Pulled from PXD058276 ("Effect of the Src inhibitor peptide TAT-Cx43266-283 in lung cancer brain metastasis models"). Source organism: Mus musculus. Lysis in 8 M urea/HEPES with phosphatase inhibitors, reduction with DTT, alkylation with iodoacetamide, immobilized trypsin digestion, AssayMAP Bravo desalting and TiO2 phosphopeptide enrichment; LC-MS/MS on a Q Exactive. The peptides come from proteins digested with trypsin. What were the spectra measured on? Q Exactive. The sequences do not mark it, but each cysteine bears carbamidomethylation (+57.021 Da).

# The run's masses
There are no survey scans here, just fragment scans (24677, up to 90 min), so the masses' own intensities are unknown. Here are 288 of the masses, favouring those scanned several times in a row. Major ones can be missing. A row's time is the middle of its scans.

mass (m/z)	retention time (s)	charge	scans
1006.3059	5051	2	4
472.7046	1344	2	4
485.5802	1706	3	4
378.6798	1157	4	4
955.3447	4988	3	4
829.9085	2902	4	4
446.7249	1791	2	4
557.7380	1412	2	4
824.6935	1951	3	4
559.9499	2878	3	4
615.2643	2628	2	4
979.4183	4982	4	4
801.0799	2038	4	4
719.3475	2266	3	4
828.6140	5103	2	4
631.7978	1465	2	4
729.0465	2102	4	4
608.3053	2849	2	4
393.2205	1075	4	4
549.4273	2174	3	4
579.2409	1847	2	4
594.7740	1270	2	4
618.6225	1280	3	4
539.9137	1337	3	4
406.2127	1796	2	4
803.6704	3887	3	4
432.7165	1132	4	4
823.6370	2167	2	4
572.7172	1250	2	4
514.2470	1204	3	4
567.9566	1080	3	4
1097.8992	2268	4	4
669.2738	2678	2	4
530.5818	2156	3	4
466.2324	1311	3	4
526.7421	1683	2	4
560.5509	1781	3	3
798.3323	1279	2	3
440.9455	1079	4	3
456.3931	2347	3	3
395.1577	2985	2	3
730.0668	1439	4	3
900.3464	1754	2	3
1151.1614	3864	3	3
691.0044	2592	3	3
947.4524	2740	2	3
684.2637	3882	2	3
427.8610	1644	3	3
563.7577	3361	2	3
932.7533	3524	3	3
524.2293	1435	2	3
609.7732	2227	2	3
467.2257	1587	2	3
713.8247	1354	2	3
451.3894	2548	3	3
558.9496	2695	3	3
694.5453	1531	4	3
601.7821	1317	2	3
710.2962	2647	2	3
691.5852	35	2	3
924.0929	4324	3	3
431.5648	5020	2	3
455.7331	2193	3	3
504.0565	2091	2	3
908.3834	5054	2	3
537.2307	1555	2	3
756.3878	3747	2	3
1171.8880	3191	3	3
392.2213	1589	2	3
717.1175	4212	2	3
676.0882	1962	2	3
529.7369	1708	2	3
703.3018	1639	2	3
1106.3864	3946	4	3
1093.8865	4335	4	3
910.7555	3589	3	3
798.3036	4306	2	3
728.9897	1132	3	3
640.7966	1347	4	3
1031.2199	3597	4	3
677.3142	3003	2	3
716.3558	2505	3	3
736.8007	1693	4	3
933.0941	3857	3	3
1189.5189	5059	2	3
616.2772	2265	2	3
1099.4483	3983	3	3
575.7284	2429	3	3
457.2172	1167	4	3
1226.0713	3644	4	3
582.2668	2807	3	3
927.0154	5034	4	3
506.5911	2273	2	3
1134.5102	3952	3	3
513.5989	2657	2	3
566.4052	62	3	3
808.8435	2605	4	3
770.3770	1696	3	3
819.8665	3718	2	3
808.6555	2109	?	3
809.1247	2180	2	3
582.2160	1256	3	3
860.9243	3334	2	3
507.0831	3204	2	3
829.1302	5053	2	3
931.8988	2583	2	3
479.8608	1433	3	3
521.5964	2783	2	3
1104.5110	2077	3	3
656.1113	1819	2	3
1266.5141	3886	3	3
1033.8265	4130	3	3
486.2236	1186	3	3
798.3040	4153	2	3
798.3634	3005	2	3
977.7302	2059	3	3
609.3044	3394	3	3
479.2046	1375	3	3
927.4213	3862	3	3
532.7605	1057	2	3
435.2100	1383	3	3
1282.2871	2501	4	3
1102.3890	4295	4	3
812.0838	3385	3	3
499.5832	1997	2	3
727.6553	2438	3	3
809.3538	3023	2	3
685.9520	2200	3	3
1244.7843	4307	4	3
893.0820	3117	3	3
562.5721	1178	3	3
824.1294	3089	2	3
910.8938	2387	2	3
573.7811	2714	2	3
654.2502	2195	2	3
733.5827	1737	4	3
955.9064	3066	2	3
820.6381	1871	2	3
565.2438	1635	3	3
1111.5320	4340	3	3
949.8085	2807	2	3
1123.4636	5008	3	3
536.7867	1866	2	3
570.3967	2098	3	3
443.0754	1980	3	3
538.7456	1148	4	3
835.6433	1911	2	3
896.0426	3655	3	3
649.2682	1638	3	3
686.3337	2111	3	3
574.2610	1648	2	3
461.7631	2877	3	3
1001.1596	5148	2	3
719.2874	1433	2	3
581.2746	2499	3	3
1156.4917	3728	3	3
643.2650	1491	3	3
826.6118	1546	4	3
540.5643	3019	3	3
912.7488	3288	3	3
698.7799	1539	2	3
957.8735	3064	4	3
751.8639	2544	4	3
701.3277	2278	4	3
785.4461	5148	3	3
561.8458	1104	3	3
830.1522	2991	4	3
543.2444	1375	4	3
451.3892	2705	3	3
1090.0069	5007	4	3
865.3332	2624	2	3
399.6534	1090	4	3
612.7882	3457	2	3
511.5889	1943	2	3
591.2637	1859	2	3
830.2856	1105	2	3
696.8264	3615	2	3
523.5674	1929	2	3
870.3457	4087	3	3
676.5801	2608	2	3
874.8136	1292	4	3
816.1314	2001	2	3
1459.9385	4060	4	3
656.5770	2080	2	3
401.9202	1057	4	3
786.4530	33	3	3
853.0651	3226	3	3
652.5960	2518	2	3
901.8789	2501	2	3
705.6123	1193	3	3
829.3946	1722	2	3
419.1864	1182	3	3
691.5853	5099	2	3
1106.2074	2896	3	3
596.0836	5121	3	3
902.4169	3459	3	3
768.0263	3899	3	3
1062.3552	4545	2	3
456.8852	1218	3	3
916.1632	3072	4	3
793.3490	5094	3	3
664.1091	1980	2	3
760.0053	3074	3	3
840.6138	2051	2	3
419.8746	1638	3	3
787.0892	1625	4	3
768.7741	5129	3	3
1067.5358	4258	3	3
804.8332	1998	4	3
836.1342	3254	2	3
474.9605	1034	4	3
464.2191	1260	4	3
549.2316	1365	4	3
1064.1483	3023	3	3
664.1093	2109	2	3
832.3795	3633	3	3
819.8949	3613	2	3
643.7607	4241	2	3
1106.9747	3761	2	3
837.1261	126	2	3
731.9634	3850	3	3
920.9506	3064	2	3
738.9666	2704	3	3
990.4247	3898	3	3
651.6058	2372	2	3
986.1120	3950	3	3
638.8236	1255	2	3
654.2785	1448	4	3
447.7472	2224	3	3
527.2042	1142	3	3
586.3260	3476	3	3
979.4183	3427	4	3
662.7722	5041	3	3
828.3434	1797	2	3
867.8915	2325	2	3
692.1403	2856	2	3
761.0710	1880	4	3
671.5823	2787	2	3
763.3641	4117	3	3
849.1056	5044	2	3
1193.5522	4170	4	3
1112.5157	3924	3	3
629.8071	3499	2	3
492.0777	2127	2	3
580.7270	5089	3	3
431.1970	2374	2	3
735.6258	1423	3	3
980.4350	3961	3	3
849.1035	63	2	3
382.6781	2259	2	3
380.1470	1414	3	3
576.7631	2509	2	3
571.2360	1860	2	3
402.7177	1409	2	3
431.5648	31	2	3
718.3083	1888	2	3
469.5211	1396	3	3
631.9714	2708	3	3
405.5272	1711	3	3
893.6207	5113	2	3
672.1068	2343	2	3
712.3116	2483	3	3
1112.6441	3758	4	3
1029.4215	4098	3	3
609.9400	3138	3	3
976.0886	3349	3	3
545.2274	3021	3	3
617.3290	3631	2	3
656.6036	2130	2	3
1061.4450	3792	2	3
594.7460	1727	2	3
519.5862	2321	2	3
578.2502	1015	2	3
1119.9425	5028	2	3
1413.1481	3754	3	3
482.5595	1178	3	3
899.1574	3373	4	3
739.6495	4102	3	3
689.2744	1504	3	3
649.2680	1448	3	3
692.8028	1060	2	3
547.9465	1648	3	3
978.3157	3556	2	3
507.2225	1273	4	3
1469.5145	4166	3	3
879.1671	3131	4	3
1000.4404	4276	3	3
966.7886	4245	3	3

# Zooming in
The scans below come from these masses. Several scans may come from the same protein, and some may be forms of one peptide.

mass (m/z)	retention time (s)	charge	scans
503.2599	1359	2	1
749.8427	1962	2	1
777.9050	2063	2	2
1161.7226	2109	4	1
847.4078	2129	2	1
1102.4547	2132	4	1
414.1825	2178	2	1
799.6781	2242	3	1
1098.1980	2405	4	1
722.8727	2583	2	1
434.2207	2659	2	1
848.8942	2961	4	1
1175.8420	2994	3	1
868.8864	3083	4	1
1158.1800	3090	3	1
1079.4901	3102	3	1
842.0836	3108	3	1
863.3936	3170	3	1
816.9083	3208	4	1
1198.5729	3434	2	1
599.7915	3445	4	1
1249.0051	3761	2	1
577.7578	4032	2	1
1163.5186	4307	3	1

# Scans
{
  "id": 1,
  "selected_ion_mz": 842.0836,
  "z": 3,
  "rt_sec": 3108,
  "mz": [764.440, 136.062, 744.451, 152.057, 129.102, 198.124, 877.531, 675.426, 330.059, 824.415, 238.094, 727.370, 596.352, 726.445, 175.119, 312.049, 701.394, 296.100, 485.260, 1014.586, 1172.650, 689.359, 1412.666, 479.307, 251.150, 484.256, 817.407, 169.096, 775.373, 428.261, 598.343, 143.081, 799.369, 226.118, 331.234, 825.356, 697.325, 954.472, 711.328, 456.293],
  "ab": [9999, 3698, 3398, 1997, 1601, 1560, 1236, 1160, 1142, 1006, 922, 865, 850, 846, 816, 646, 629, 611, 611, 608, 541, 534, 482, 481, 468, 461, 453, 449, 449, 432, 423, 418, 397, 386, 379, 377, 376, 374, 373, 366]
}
Peak annotations: y1 +R = 175.12; y4 +PVG = 428.26; y6 +PA = 596.35; y8 +PA = 764.44; y9 +L = 877.53; y10 +H = 1014.59; y12 +SA = 1172.65; b2 +KS(ph) = 296.10; b2-98 = 198.12; b9-98 = 954.47; b14-98 = 1412.67; b15-98^2+ = 775.37; int(PA) = 169.10; int(HL) = 251.15
Leading candidate: KS(ph)PTMEQAVQTASAHLPAPAPVGR
Confidence: 0.90
Lower-ranked matches: none
Source protein: Protein LSM14 homolog A (Lsm14a, Q8K2F8)

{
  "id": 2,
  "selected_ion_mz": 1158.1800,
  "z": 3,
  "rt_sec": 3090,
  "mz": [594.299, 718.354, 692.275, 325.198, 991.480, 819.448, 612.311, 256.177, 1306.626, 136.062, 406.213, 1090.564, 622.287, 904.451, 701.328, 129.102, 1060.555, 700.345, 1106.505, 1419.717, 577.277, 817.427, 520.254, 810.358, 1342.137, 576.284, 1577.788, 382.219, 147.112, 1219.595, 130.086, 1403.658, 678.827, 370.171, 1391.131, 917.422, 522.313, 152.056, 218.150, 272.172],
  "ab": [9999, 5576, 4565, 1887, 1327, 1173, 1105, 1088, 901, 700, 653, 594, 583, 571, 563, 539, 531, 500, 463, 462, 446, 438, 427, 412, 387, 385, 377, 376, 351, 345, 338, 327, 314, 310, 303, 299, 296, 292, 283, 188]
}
Peak annotations: y1 +K = 147.11; y2 +A = 218.15; y4 +GM = 406.21; y5 +N = 520.25; y7 +PT = 718.35; y8 +V = 817.43; y9 +S = 904.45; y10 +S = 991.48; y11 +V = 1090.56; y12 +E = 1219.60; y13 +S = 1306.63; y14 +L = 1419.72; y16 +SA = 1577.79; y27^2+ = 1391.13; b2 +RV = 256.18; b6 = 692.28; b8 +PK = 917.42; y1-18 = 129.10; y1-17 = 130.09; y7-18 = 700.35; y7-17 = 701.33; y27-98^2+ = 1342.14; b3-98 = 325.20; b4-98 = 382.22; b6-98 = 594.30; b8-98 = 819.45; b11-98 = 1060.56; int(PTNG) = 370.17
Leading candidate: RVS(ph)GPDPKPGSNCS(ph)PAQSALSEVSSVPTNGMAK
Confidence: 0.90
Lower-ranked matches: RVS(ph)GPDPKPGS(ph)NCSPAQSALSEVSSVPTNGMAK, probability 0.05
The site of the modification is ambiguous.
Source protein: Ubiquitin-like modifier-activating enzyme 1 (Uba1, Q02053)

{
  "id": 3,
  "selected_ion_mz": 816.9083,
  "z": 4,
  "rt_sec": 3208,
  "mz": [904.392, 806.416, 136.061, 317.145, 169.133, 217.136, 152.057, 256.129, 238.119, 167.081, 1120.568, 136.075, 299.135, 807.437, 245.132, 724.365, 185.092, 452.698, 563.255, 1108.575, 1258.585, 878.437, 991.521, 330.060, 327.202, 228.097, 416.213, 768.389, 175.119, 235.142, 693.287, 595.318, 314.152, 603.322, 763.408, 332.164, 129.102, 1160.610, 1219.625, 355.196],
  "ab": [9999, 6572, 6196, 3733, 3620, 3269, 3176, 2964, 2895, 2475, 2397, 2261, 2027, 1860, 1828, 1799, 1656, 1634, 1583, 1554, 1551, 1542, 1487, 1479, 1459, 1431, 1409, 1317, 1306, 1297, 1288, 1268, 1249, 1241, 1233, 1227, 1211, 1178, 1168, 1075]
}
Peak annotations: y6 = 693.29; y8 +PN = 904.39; y8^2+ = 452.70; y12 = 1258.59; b2 +LM = 245.13; b3 +S = 332.16; b10 = 1108.58; b11^2+ +P = 603.32; y1-18 = 129.10; y6-98 = 595.32; y8-98 = 806.42; y12-98 = 1160.61; b3-18 = 314.15; a2 = 217.14; int(PAS-18) = 238.12; int(PAS) = 256.13; int(ASAS) = 317.15; int(PSAV) = 355.20
Leading candidate: LMSLLTSPHQPPPPPPASASPSAVPNGPQS(ph)PK
Confidence: 0.60
Lower-ranked matches: none
Source protein: Formin-binding protein 1 (Fnbp1, Q80TY0), if the peptide is right

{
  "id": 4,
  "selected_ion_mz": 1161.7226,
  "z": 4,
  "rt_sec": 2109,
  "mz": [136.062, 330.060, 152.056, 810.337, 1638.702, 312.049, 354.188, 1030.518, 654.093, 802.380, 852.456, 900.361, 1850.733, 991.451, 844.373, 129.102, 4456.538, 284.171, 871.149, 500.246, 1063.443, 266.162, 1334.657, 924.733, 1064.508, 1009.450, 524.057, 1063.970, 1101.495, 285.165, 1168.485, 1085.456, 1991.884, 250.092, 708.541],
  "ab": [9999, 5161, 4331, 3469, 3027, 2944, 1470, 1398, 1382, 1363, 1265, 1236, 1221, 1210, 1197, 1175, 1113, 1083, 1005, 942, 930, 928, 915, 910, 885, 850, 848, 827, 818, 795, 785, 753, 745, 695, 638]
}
Peak annotations: y2 +HK = 284.17; y4 +SE = 500.25; y7 +SQE = 844.37; y9 +EQ = 1101.50; y14 = 1638.70; y16 +PD = 1850.73; b2 +RQ = 285.17; b7 = 900.36; b9 +GQ = 1085.46; y1-18 = 129.10; y2-18 = 266.16; b3-98 = 354.19; b7-98 = 802.38; b10-18 = 1168.49
Leading candidate: RQS(ph)GLYDGQTHQTVTNCAQDRES(ph)PDGSYTEEQSQESEHK via the M+1 peak
Confidence: 0.55
Lower-ranked matches: RQS(ph)GLYDGQT(ph)HQTVTNCAQDRESPDGSYTEEQSQESEHK via the M+1 peak, probability 0.15; RQS(ph)GLYDGQTHQT(ph)VTNCAQDRESPDGSYTEEQSQESEHK via the M+1 peak, probability 0.05; RQS(ph)GLYDGQTHQTVT(ph)NCAQDRESPDGSYTEEQSQESEHK via the M+1 peak, probability 0.05
The site of the modification is ambiguous.
Source protein: Formin-binding protein 1 (Fnbp1, Q80TY0), if the peptide is right

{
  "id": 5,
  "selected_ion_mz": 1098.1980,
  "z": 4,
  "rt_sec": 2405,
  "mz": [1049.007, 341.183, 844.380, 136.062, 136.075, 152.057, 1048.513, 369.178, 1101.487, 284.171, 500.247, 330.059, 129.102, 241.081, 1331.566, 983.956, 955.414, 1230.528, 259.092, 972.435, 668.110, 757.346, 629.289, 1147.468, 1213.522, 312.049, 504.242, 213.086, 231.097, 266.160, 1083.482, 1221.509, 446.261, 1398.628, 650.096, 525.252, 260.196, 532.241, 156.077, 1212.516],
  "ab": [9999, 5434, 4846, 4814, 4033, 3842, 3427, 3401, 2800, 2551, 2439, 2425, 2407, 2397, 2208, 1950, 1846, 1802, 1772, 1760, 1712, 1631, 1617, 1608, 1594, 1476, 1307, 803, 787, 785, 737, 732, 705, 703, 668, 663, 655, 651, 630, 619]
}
Peak annotations: y2 +HK = 284.17; y4 +SE = 500.25; y5 +E = 629.29; y6 +Q = 757.35; y7 +S = 844.38; y8 +Q = 972.44; y9 +E = 1101.49; y10 +E = 1230.53; y11 +T = 1331.57; b4 = 369.18; b5 +Y = 532.24; b13 = 1398.63; y1-18 = 129.10; y2-18 = 266.16; y8-17 = 955.41; y10-18 = 1212.52; a4 = 341.18; a5 = 504.24; imm Y = 136.08
Leading candidate: (pyro)-QSGLYDGQTHQTVTNCAQDRES(ph)PDGSYTEEQSQESEHK
Confidence: 0.65
Lower-ranked matches: (pyro)-QSGLYDGQTHQTVTNCAQDRESPDGS(ph)YTEEQSQESEHK, probability 0.10; (pyro)-QSGLYDGQTHQTVT(ph)NCAQDRESPDGSYTEEQSQESEHK, probability 0.05
The site of the modification is ambiguous.
Source protein: Formin-binding protein 1 (Fnbp1, Q80TY0)

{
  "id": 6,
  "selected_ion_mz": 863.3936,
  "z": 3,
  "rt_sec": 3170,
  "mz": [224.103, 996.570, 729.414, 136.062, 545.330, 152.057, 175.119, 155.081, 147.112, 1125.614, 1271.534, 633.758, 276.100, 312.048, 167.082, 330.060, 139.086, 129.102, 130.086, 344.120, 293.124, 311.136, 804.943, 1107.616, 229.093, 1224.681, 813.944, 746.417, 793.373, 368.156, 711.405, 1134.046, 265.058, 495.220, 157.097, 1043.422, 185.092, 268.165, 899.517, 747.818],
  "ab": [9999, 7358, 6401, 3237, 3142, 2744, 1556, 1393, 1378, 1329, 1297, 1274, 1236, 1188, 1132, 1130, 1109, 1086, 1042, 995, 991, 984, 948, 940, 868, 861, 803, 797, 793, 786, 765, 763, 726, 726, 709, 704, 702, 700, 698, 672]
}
Peak annotations: y1 +K = 147.11; y5 = 545.33; y7 +PS = 729.41; y9 +GL = 899.52; y10 +P = 996.57; y11 +E = 1125.61; y12 +V = 1224.68; y22^2+ = 1134.05; b2 +S(ph)P = 265.06; y1-18 = 129.10; y1-17 = 130.09; y7-18 = 711.41; b2-98 = 167.08; b3-98 = 224.10; b4-98 = 311.14; b5-98 = 368.16; b13-98^2+ = 633.76; b15-98^2+ = 747.82; int(PG) = 155.08; int(PS-28) = 157.10; int(PS) = 185.09; int(PGL) = 268.17; int(HEVE) = 495.22
Leading candidate: S(ph)PGSGSQSSGWHEVEPGLPSPSTLK
Confidence: 0.85
Lower-ranked matches: none
Source protein: Nuclear factor 1 A-type (Nfia, Q02780)

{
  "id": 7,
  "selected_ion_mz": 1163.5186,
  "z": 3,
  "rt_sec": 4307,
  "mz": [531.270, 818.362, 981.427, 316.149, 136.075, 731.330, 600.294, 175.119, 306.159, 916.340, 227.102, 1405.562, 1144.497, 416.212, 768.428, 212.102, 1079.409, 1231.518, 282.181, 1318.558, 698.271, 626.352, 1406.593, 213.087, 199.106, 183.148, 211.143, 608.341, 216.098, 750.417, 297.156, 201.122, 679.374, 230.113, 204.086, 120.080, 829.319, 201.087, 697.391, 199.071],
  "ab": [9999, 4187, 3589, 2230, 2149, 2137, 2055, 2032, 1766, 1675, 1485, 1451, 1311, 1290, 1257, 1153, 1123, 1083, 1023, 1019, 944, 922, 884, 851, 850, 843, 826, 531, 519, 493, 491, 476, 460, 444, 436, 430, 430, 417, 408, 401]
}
Peak annotations: y1 +R = 175.12; y2 +M = 306.16; y5 +PGA = 531.27; y6 +S(ph) = 698.27; y7 +M = 829.32; y8 +S = 916.34; y9 +Y = 1079.41; b4 = 416.21; b6 +PI = 626.35; b7 +A = 697.39; b8 +A = 768.43; y6-98 = 600.29; y7-98 = 731.33; y8-98 = 818.36; y9-98 = 981.43; y10-98 = 1144.50; y11-98 = 1231.52; y12-98 = 1318.56; b3-18 = 297.16; b6-18 = 608.34; b7-18 = 679.37; b8-18 = 750.42; int(PI-28) = 183.15; int(TP) = 199.11; int(SL) = 201.12; int(PI) = 211.14; int(PN) = 212.10; int(SQ) = 216.10; int(QT) = 230.11; int(PIA) = 282.18; int(LSD) = 316.15; imm F = 120.08; imm Y = 136.08
Leading candidate: VSQTPIAAGTGPNFSLSDLESSSYYSMS(ph)PGAMR
Confidence: 0.90
Lower-ranked matches: none
Source protein: Nuclear factor 1 A-type (Nfia, Q02780)

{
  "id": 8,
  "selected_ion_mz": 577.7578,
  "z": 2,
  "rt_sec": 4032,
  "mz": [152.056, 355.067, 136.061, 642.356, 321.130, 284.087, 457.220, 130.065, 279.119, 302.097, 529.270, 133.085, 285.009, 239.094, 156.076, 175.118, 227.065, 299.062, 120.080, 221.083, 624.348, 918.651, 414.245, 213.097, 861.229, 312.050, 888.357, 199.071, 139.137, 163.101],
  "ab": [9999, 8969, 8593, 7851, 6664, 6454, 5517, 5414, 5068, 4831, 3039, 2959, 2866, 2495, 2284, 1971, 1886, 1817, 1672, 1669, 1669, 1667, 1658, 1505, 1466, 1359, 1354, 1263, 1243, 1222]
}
Peak annotations: -
Leading candidate: no reliable match

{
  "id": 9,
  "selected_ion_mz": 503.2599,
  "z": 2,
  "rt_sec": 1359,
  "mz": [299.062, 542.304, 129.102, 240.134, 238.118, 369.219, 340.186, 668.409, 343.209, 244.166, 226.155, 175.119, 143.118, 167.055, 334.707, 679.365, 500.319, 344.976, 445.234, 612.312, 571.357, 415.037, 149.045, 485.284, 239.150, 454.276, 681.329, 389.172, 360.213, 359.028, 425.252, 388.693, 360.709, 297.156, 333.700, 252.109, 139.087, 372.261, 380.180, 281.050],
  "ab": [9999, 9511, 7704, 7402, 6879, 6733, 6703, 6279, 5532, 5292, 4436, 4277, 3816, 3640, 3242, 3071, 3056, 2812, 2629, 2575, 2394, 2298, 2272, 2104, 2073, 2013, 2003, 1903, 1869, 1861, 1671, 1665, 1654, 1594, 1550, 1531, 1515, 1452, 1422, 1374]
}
Peak annotations: y2 +PK = 244.17; y3 +K = 372.26; y4 +Q = 500.32; y5 +A = 571.36; y6 +P = 668.41; y6^2+ = 334.71; y1-18 = 129.10; y2-18 = 226.16; y7-98^2+ = 369.22; b3-98 = 240.13; a2 = 143.12; p-98^2+ = 454.28; int(PAQ) = 297.16; int(PAQK) = 425.25
Leading candidate: GLS(ph)PAQKPK
Confidence: 0.99
Lower-ranked matches: none
Source protein: Zinc finger protein 638 (Znf638, Q61464)

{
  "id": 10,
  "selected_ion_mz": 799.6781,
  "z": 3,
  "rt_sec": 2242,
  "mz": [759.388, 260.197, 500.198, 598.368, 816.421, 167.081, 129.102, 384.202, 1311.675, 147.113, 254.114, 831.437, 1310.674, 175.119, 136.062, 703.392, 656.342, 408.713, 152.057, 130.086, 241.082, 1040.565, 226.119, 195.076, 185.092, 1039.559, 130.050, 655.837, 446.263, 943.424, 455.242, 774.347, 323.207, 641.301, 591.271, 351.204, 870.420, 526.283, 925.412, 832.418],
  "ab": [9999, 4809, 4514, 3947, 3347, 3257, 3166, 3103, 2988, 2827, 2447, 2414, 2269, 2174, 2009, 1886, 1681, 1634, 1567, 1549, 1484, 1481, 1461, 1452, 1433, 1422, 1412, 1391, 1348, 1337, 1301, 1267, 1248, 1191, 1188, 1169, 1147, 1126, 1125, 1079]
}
Peak annotations: y1 +K = 147.11; y2 +I = 260.20; y4 +AD = 446.26; y7 +PSE = 759.39; b3 +FVH = 384.20; b4 +A = 455.24; b5 +A = 526.28; b6 +D = 641.30; b9 +SSQ = 943.42; y1-18 = 129.10; y1-17 = 130.09; y8-17 = 870.42; b9-18 = 925.41; int(PSEAD) = 500.20
Leading candidate: FVHAADSSQSES(ph)PSQPSEADIK
Confidence: 0.70
Lower-ranked matches: FVHAADSSQSESPS(ph)QPSEADIK, probability 0.10
The site of the modification is ambiguous.
Source protein: Nuclear factor 1 A-type (Nfia, Q02780), if the peptide is right

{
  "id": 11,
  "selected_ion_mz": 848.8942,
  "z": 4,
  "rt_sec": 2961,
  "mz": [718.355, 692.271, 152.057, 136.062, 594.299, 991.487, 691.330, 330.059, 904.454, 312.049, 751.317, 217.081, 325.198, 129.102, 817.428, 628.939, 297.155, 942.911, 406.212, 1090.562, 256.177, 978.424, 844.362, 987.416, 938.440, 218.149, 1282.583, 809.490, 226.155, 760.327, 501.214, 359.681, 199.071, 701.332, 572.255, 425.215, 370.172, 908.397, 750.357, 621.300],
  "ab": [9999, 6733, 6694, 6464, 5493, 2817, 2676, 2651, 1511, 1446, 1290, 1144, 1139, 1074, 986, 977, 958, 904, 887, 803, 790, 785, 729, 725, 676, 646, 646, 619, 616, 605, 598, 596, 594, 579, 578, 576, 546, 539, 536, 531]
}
Compared with scan 2, this peptide measures about 79.97 Da lighter. Shared peaks include scan 2's b6, y2, y4, y7, y8, y9, y10 and y11.
Peak annotations: y2 +AK = 218.15; y4 +GM = 406.21; y6 +TN = 621.30; y7 +P = 718.36; y7^2+ = 359.68; y8 +V = 817.43; y9 +S = 904.45; y10 +S = 991.49; y11 +V = 1090.56; b2 +RV = 256.18; b6 = 692.27; b14^2+ = 760.33; b16^2+ +PA = 844.36; b17^2+ +Q = 908.40; y1-18 = 129.10; y7-17 = 701.33; b3-98 = 325.20; b6-98 = 594.30; b14-18^2+ = 751.32; b18-18^2+ = 942.91; b19-98^2+ = 938.44; b19-18^2+ = 978.42; int(SE-18) = 199.07; int(SE) = 217.08; int(PK) = 226.16; int(PAQ) = 297.16; int(PTNG) = 370.17; int(PTNGM) = 501.21
Leading candidate: RVS(ph)GPDPKPGSNCSPAQSALSEVSSVPTNGMAK
Confidence: 0.90
Lower-ranked matches: none
Source protein: Ubiquitin-like modifier-activating enzyme 1 (Uba1, Q02053)

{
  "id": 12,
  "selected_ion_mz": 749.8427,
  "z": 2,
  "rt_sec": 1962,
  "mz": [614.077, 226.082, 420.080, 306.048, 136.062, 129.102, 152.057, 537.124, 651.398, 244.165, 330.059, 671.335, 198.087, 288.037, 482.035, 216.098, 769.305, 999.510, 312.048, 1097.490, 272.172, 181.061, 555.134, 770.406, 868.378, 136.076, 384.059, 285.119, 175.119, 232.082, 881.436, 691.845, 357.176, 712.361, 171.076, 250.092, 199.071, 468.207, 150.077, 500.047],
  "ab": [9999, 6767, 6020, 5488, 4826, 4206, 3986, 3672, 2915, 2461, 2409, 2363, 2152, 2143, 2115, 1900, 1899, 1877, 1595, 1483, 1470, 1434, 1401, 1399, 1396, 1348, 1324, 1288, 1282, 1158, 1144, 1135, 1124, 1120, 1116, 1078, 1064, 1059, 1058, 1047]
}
Peak annotations: y2 +PK = 244.17; y6 = 769.31; y7 +V = 868.38; y9 +TQ = 1097.49; b2 +QS = 216.10; y1-18 = 129.10; y6-98 = 671.34; y7-98 = 770.41; y9-98 = 999.51; b2-18 = 198.09; b2-17 = 199.07; b3-18 = 285.12; b7-18 = 712.36
Leading candidate: QSSVTQVTEQS(ph)PK
Confidence: 0.85
Lower-ranked matches: none
Source protein: Zinc finger protein 638 (Znf638, Q61464)

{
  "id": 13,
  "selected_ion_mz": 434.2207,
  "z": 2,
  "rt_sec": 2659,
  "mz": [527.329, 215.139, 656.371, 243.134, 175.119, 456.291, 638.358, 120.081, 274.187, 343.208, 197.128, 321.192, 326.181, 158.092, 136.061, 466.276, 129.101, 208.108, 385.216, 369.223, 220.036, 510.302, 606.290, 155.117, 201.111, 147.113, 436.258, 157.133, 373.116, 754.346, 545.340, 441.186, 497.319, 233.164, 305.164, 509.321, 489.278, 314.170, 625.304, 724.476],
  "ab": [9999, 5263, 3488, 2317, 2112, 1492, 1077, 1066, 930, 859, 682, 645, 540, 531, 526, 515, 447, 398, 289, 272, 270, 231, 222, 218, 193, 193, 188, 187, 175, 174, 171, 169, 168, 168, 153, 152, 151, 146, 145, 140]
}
Peak annotations: y1 +R = 175.12; y2 +V = 274.19; y3 +S(ph) = 441.19; y5 +AL = 625.30; y6 +E = 754.35; b2 +LE = 243.13; b3 +A = 314.17; y1-17 = 158.09; y3-98 = 343.21; y4-98 = 456.29; y5-98 = 527.33; y6-98 = 656.37; a2 = 215.14
Leading candidate: LEALS(ph)VR
Confidence: 0.99
Lower-ranked matches: none
Source protein: Ran-specific GTPase-activating protein (Ranbp1, P34022)

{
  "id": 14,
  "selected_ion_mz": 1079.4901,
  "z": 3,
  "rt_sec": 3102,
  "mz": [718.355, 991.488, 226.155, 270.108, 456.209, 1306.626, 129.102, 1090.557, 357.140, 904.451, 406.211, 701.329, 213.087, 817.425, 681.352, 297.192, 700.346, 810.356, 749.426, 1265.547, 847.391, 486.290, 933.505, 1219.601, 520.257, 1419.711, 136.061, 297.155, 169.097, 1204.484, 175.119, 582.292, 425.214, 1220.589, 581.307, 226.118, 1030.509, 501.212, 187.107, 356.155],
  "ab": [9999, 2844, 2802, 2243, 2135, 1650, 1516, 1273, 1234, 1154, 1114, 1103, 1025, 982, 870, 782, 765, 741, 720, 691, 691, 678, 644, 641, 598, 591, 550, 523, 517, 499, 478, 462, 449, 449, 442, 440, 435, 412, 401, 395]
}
Relative to scan 11, this peptide measures about 156.10 Da lighter. Shared peaks include that scan's y4, y7, y8, y9, y10 and y11.
Peak annotations: y4 = 406.21; y5 +N = 520.26; y7 +PT = 718.36; y8 +V = 817.43; y9 +S = 904.45; y10 +S = 991.49; y11 +V = 1090.56; y12 +E = 1219.60; y13 +S = 1306.63; y14 +L = 1419.71; b2 +VS = 187.11; b5 +GPD = 456.21; b7 +PK = 681.35; y1-18 = 129.10; y7-18 = 700.35; y7-17 = 701.33; b2-18 = 169.10; b3-18 = 226.12; b13-98 = 1265.55; int(PD) = 213.09; int(PK) = 226.16; int(GPD) = 270.11; int(PAQ) = 297.16; int(PGSN) = 356.16; int(SGPD) = 357.14; int(PTNGM) = 501.21; int(PKPGSN) = 581.31
Leading candidate: VSGPDPKPGSNCS(ph)PAQSALSEVSSVPTNGMAK
Confidence: 0.65
Lower-ranked matches: VSGPDPKPGS(ph)NCSPAQSALSEVSSVPTNGMAK, probability 0.15; VSGPDPKPGSNCSPAQS(ph)ALSEVSSVPTNGMAK, probability 0.10
The site of the modification is ambiguous.
Source protein: Ubiquitin-like modifier-activating enzyme 1 (Uba1, Q02053)

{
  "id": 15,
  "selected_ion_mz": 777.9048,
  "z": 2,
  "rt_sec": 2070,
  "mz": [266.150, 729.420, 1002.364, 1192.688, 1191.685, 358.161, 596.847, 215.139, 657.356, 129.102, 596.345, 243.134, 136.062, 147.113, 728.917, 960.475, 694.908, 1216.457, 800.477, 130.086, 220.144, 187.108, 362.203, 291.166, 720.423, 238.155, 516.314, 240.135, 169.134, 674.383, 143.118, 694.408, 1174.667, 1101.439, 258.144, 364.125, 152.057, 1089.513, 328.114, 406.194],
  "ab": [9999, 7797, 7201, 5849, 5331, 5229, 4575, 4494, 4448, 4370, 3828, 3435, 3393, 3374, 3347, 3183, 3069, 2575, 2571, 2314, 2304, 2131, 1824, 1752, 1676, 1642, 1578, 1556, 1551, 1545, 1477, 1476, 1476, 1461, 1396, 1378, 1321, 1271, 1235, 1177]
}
Peak annotations: y1 +K = 147.11; y3 +SQ = 362.20; y6 +PPT = 657.36; y11 = 1191.69; y11^2+ = 596.35; y13^2+ +PV = 694.41; b3 +S(ph)PV = 364.13; y1-18 = 129.10; y1-17 = 130.09; y2-17 = 258.14; y11-17 = 1174.67; b3-98 = 266.15; b8-98 = 800.48; p-98^2+ = 728.92; y11^2+ isotope = 596.85; y11 isotope = 1192.69
Leading candidate: S(ph)PVPARPLPPTSQK
Confidence: 0.90
Lower-ranked matches: none
Source protein: Protein LSM14 homolog A (Lsm14a, Q8K2F8)

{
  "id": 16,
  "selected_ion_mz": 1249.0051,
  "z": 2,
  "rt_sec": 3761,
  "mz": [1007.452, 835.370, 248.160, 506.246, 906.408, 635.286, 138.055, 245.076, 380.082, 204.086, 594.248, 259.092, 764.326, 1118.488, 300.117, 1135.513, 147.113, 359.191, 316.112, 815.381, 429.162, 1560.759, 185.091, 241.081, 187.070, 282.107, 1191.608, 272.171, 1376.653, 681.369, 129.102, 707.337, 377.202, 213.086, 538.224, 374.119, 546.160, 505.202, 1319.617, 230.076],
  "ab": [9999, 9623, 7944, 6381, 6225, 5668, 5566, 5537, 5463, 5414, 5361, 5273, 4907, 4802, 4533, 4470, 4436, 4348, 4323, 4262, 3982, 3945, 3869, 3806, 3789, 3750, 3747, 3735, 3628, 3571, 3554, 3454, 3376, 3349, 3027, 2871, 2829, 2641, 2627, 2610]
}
Peak annotations: y1 +K = 147.11; y2 +T = 248.16; y3 +E = 377.20; y4 +E = 506.25; y5 +E = 635.29; y6 +E = 764.33; y7 +A = 835.37; y8 +A = 906.41; y9 +T = 1007.45; y10 +Q = 1135.51; y12 +AL = 1319.62; y13 +G = 1376.65; y15 +PS = 1560.76; b2 +(ac)-AA = 185.09; b3 +D = 300.12; b4 +E = 429.16; y1-18 = 129.10; y3-18 = 359.19; y10-17 = 1118.49; y16-98^2+ = 815.38; b3-18 = 282.11; int(AD) = 187.07; int(PD) = 213.09; int(EE-18) = 241.08; int(DE) = 245.08; int(EE) = 259.09; int(ADE) = 316.11; int(DEE) = 374.12; int(PDS(ph)) = 380.08
Leading candidate: (ac)-AADEEPDS(ph)PSGALQTAAEEEETK
Confidence: 0.98
Lower-ranked matches: none
Source protein: Probable ATP-dependent RNA helicase DDX47 (Ddx47, Q9CWX9)

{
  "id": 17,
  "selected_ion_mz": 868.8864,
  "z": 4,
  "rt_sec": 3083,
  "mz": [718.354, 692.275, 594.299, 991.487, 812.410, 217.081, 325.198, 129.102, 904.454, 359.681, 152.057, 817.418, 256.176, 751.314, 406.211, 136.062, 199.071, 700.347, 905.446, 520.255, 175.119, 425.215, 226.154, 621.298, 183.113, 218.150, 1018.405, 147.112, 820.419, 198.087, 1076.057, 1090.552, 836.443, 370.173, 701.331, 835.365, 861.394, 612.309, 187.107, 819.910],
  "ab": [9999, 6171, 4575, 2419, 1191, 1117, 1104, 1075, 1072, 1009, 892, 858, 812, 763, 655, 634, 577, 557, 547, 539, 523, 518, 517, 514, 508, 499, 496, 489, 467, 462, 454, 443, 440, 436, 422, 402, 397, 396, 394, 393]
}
Same neutral mass as scan 2, at another charge and at about the same time. Recurring here: that scan's y2, y4, y5, y7, y8, y9, y10 and y11.
Peak annotations: y1 +K = 147.11; y2 +A = 218.15; y4 +GM = 406.21; y5 +N = 520.26; y6 +T = 621.30; y7 +P = 718.35; y7^2+ = 359.68; y8 +V = 817.42; y9 +S = 904.45; y10 +S = 991.49; y11 +V = 1090.55; b2 +RV = 256.18; b6 = 692.28; y1-18 = 129.10; y7-18 = 700.35; y7-17 = 701.33; b3-98 = 325.20; b6-98 = 594.30; b14-98^2+ = 751.31; b16-98^2+ = 835.37; b19-18^2+ = 1018.41; int(VS) = 187.11; int(SE-18) = 199.07; int(SE) = 217.08; int(PK) = 226.15; int(PTNG) = 370.17
Leading candidate: RVS(ph)GPDPKPGSNCS(ph)PAQSALSEVSSVPTNGMAK
Confidence: 0.70
Lower-ranked matches: RVS(ph)GPDPKPGS(ph)NCSPAQSALSEVSSVPTNGMAK, probability 0.20
The site of the modification is ambiguous.
Source protein: Ubiquitin-like modifier-activating enzyme 1 (Uba1, Q02053)

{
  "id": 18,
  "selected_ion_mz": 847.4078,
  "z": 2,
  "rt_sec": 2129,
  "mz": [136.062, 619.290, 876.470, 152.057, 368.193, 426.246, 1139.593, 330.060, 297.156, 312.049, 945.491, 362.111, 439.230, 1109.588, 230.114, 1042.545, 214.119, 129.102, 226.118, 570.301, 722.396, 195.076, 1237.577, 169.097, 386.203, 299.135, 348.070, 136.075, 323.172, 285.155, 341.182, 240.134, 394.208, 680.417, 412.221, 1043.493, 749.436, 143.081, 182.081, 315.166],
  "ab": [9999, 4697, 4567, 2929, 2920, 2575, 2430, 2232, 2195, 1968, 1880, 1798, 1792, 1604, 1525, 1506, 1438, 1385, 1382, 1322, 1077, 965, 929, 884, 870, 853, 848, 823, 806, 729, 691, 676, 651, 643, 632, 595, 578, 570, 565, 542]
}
Peak annotations: y4 = 426.25; y7 +PAQ = 722.40; y9 +PG = 876.47; y12 +PPS(ph) = 1237.58; y12^2+ = 619.29; b2 +AA = 143.08; b3 +A = 214.12; b4 +A = 285.16; b5 +T = 386.20; y10-98 = 945.49; y12-98 = 1139.59; y12-98^2+ = 570.30; b5-18 = 368.19; b6-18 = 439.23; int(AP) = 169.10; int(QP) = 226.12; int(PAQ) = 297.16; int(AAAT) = 315.17; int(PGPA) = 323.17; int(ATAP) = 341.18; int(PPS(ph)) = 362.11; int(PAQP) = 394.21
Leading candidate: AAAATAPPS(ph)PGPAQPGPR
Confidence: 0.99
Lower-ranked matches: none
Source protein: Sterile alpha motif domain-containing protein 1 (Samd1, D3YXK1)

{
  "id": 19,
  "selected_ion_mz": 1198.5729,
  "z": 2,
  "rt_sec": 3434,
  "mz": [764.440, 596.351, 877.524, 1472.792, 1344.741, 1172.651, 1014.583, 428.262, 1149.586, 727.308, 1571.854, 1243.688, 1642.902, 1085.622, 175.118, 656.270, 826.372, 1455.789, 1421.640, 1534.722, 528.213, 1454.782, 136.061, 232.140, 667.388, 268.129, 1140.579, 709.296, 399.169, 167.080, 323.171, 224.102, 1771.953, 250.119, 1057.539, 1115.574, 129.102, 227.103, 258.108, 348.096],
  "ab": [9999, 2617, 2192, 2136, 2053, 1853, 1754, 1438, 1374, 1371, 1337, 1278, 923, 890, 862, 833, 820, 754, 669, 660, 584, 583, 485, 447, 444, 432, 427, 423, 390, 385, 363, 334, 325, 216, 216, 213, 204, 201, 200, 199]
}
Against scan 1, this peptide measures about 128.10 Da lighter. Recurring here: scan 1's y1, y4, y6, y8, y9, y10 and y12.
Peak annotations: y1 +R = 175.12; y2 +G = 232.14; y4 +PV = 428.26; y6 +PA = 596.35; y7 +A = 667.39; y8 +P = 764.44; y9 +L = 877.52; y10 +H = 1014.58; y11 +A = 1085.62; y12 +S = 1172.65; y13 +A = 1243.69; y14 +T = 1344.74; y15 +Q = 1472.79; y16 +V = 1571.85; y17 +A = 1642.90; y15-18 = 1454.78; y21-18^2+ = 1057.54; b2-98 = 167.08; b3-98 = 268.13; b3-18 = 348.10; b4-98 = 399.17; b5-98 = 528.21; b6-98 = 656.27; b7-98 = 727.31; b8-98 = 826.37; b14-98 = 1421.64; b15-98 = 1534.72; p-98^2+ = 1149.59; int(EQ) = 258.11; y15-18 isotope = 1455.79
Leading candidate: S(ph)PTMEQAVQTASAHLPAPAPVGR
Confidence: 0.55
Lower-ranked matches: SPT(ph)MEQAVQTASAHLPAPAPVGR, probability 0.45
The site of the modification is ambiguous.
Source protein: Protein LSM14 homolog A (Lsm14a, Q8K2F8)

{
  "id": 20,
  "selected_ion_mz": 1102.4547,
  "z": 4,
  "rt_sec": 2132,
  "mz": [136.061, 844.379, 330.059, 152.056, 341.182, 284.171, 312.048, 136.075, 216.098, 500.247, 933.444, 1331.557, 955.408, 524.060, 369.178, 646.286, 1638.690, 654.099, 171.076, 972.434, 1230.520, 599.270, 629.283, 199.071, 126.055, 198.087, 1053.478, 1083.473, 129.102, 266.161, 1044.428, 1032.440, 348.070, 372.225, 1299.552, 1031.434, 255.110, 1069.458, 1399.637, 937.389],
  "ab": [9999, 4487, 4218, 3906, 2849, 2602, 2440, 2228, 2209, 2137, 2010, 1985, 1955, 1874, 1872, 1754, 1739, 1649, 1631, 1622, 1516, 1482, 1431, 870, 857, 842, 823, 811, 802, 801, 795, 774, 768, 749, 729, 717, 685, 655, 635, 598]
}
Peak annotations: y2 +HK = 284.17; y4 +SE = 500.25; y5 +E = 629.28; y7 +SQ = 844.38; y8 +Q = 972.43; y10 +EE = 1230.52; y11 +T = 1331.56; y14 +GSY = 1638.69; b2 +QS = 216.10; y1-18 = 129.10; y2-18 = 266.16; y8-17 = 955.41; y9-18 = 1083.47; b2-18 = 198.09; b2-17 = 199.07; b3-18 = 255.11; b4-17 = 369.18; b6-18 = 646.29; b10-18 = 1069.46; b11-18^2+ = 599.27; b12-17 = 1299.55; b19-17^2+ = 1044.43; imm Y = 136.08
Leading candidate: QSGLYDGQTHQTVTNCAQDRES(ph)PDGSYTEEQSQESEHK
Confidence: 0.45
Lower-ranked matches: none
Source protein: Formin-binding protein 1 (Fnbp1, Q80TY0), if the peptide is right

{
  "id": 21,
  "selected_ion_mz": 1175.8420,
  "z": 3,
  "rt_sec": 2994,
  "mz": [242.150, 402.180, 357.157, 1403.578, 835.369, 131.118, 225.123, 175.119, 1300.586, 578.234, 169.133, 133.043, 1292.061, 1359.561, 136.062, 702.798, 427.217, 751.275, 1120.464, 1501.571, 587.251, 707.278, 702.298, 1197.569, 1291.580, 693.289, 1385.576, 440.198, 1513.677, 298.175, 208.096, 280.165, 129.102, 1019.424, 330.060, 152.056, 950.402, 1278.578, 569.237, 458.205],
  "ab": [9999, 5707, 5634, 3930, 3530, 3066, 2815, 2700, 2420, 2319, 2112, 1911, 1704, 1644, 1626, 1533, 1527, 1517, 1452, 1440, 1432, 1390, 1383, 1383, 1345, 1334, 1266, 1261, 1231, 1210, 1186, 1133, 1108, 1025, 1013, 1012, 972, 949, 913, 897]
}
Peak annotations: y1 +R = 175.12; y4 +CNE = 578.23; y5 +E = 707.28; y6 +K = 835.37; y7 +D = 950.40; y12 = 1501.57; b2 +LQ = 242.15; b3 +C = 402.18; y8-98 = 1019.42; y9-98 = 1120.46; y12-98 = 1403.58; y12-98^2+ = 702.30; y24-98^2+ = 1300.59; y28-98^2+ = 1513.68; b2-17 = 225.12; int(PVT-18) = 280.17; int(PVT) = 298.18; int(CPV) = 357.16; int(PVTE) = 427.22; int(CPVT) = 458.21; imm C(cam) = 133.04; y12-98^2+ isotope = 702.80
Leading candidate: LQCPVTEPGQGILENTGTEPGETS(ph)DKECNER
Confidence: 0.80
Lower-ranked matches: LQCPVTEPGQGILENTGTEPGET(ph)SDKECNER, probability 0.10
The site of the modification is ambiguous.
Source protein: Splicing regulator SDE2 (Sde2, Q8K1J5)

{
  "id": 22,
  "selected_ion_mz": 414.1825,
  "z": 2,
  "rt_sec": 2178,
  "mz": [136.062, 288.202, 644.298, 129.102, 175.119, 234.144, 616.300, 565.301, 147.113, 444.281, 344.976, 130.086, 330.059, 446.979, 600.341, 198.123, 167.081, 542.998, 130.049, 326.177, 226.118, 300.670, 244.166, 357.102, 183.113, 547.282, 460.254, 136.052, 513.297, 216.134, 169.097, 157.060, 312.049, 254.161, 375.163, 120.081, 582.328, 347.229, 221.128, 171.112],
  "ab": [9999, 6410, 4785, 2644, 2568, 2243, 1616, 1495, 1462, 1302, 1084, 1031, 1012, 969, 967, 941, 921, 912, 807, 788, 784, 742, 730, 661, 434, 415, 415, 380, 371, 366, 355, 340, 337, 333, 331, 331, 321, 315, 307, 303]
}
Peak annotations: y1 +K = 147.11; y2 +S = 234.14; y3 +L = 347.23; y4 +P = 444.28; b1 +(ac)-S = 130.05; y1-18 = 129.10; y1-17 = 130.09; y2-18 = 216.13; y5-98 = 513.30; y6-98 = 600.34; y6-98^2+ = 300.67
Leading candidate: (ac)-SSS(ph)PLSK
Confidence: 0.90
Lower-ranked matches: (ac)-SS(ph)SPLSK, probability 0.10
The site of the modification is ambiguous.
Source protein: Ubiquitin-like modifier-activating enzyme 1 (Uba1, Q02053)

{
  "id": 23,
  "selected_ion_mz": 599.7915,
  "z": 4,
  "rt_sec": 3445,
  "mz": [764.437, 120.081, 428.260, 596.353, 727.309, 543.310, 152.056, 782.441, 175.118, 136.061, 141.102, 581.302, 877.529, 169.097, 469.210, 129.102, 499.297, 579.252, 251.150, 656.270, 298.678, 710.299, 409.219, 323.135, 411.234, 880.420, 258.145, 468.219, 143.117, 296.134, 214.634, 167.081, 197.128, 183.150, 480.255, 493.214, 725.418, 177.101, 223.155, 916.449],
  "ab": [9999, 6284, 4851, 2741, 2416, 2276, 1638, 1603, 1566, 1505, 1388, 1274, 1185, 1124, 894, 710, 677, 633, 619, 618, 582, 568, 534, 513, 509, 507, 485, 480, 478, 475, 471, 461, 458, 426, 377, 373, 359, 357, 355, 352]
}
Compared with scan 1, the neutral mass is about 128.09 Da lighter. Shared peaks include that scan's y1, y4, y6, y8 and y9.
Peak annotations: y1 +R = 175.12; y4 +PVG = 428.26; y4^2+ = 214.63; y5 +A = 499.30; y6 +P = 596.35; y6^2+ = 298.68; y8 +PA = 764.44; y9 +L = 877.53; y11^2+ +AH = 543.31; y4-17 = 411.23; b2-98 = 167.08; b6-98 = 656.27; b7-98 = 727.31; int(PA-28) = 141.10; int(PA) = 169.10; int(PV) = 197.13; int(HL-28) = 223.16; int(HL) = 251.15; int(SAH) = 296.13; int(SAHL) = 409.22
Leading candidate: S(ph)PTMEQAVQTASAHLPAPAPVGR
Confidence: 0.90
Lower-ranked matches: none
Source protein: Protein LSM14 homolog A (Lsm14a, Q8K2F8)

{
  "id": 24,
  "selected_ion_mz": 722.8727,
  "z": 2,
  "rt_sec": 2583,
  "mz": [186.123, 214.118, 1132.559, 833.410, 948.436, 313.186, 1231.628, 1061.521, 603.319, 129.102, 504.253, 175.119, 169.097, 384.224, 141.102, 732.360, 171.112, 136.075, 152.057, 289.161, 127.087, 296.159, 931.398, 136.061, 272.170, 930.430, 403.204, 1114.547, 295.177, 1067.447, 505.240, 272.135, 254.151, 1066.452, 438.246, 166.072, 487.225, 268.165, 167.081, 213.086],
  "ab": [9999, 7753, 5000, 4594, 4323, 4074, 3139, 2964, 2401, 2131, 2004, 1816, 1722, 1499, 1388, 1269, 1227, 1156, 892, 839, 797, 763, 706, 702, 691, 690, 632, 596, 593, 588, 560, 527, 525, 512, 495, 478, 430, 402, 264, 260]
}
Peak annotations: y1 +R = 175.12; y2 +N = 289.16; y3 +N = 403.20; y4 +T = 504.25; y5 +V = 603.32; y6 +E = 732.36; y7 +T = 833.41; y8 +D = 948.44; y9 +L = 1061.52; y10 +A = 1132.56; y11 +V = 1231.63; b2 +NV = 214.12; b3 +V = 313.19; b4 +A = 384.22; y2-17 = 272.14; y4-17 = 487.23; y8-18 = 930.43; y10-18 = 1114.55; b3-18 = 295.18; b3-17 = 296.16; a2 = 186.12; int(VA) = 171.11
Leading candidate: NVVALDTEVTNNR
Confidence: 0.99
Lower-ranked matches: none
Source protein: Low-density lipoprotein receptor (Ldlr, P35951)

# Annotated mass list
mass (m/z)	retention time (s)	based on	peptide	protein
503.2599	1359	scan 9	GLS(ph)PAQKPK	Znf638
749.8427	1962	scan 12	QSSVTQVTEQS(ph)PK	Znf638
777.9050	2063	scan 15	S(ph)PVPARPLPPTSQK	Lsm14a
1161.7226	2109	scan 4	RQS(ph)GLYDGQTHQTVTNCAQDRES(ph)PDGSYTEEQSQESEHK via the M+1 peak (uncertain)	Fnbp1, if the peptide is right
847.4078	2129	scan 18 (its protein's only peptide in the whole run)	AAAATAPPS(ph)PGPAQPGPR	Samd1 (rests on one peptide)
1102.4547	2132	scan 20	QSGLYDGQTHQTVTNCAQDRES(ph)PDGSYTEEQSQESEHK (only a guess)	Fnbp1, if the peptide is right
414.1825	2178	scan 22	(ac)-SSS(ph)PLSK (site uncertain)	Uba1
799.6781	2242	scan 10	FVHAADSSQSES(ph)PSQPSEADIK (uncertain)	Nfia, if the peptide is right
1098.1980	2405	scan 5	(pyro)-QSGLYDGQTHQTVTNCAQDRES(ph)PDGSYTEEQSQESEHK (site uncertain)	Fnbp1
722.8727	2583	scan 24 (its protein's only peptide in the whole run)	NVVALDTEVTNNR	Ldlr (rests on one peptide)
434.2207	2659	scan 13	LEALS(ph)VR	Ranbp1
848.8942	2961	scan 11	RVS(ph)GPDPKPGSNCSPAQSALSEVSSVPTNGMAK	Uba1
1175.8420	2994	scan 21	LQCPVTEPGQGILENTGTEPGETS(ph)DKECNER (site uncertain)	Sde2
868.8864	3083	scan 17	RVS(ph)GPDPKPGSNCS(ph)PAQSALSEVSSVPTNGMAK (site uncertain)	Uba1
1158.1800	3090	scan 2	RVS(ph)GPDPKPGSNCS(ph)PAQSALSEVSSVPTNGMAK (site uncertain)	Uba1
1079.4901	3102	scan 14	VSGPDPKPGSNCS(ph)PAQSALSEVSSVPTNGMAK (site uncertain)	Uba1
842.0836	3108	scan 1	KS(ph)PTMEQAVQTASAHLPAPAPVGR	Lsm14a
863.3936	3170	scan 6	S(ph)PGSGSQSSGWHEVEPGLPSPSTLK	Nfia
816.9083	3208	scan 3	LMSLLTSPHQPPPPPPASASPSAVPNGPQS(ph)PK (uncertain)	Fnbp1, if the peptide is right
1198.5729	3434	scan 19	S(ph)PTMEQAVQTASAHLPAPAPVGR (site uncertain)	Lsm14a
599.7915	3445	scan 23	S(ph)PTMEQAVQTASAHLPAPAPVGR	Lsm14a
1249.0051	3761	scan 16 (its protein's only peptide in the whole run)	(ac)-AADEEPDS(ph)PSGALQTAAEEEETK	Ddx47 (rests on one peptide)
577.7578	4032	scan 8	not assigned	-
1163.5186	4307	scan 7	VSQTPIAAGTGPNFSLSDLESSSYYSMS(ph)PGAMR	Nfia

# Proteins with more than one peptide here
- Scans 1, 15, 19 and 23: 3 peptides of Protein LSM14 homolog A (Lsm14a, Q8K2F8). These scans cover residues 191-214 and 216-229 of its 462 residues.
- Scans 2, 11, 14, 17 and 22: 3 peptides of Ubiquitin-like modifier-activating enzyme 1 (Uba1, Q02053). These scans cover residues 2-8 and 11-43 of its 1058 residues.
- Scans 6 and 7: 2 peptides of Nuclear factor 1 A-type (Nfia, Q02780). These scans cover residues 254-286 and 323-347 of its 532 residues. Scan 10 may belong here too.
- Scans 9 and 12: 2 peptides of Zinc finger protein 638 (Znf638, Q61464). These scans cover residues 118-130 and 604-612 of its 1960 residues.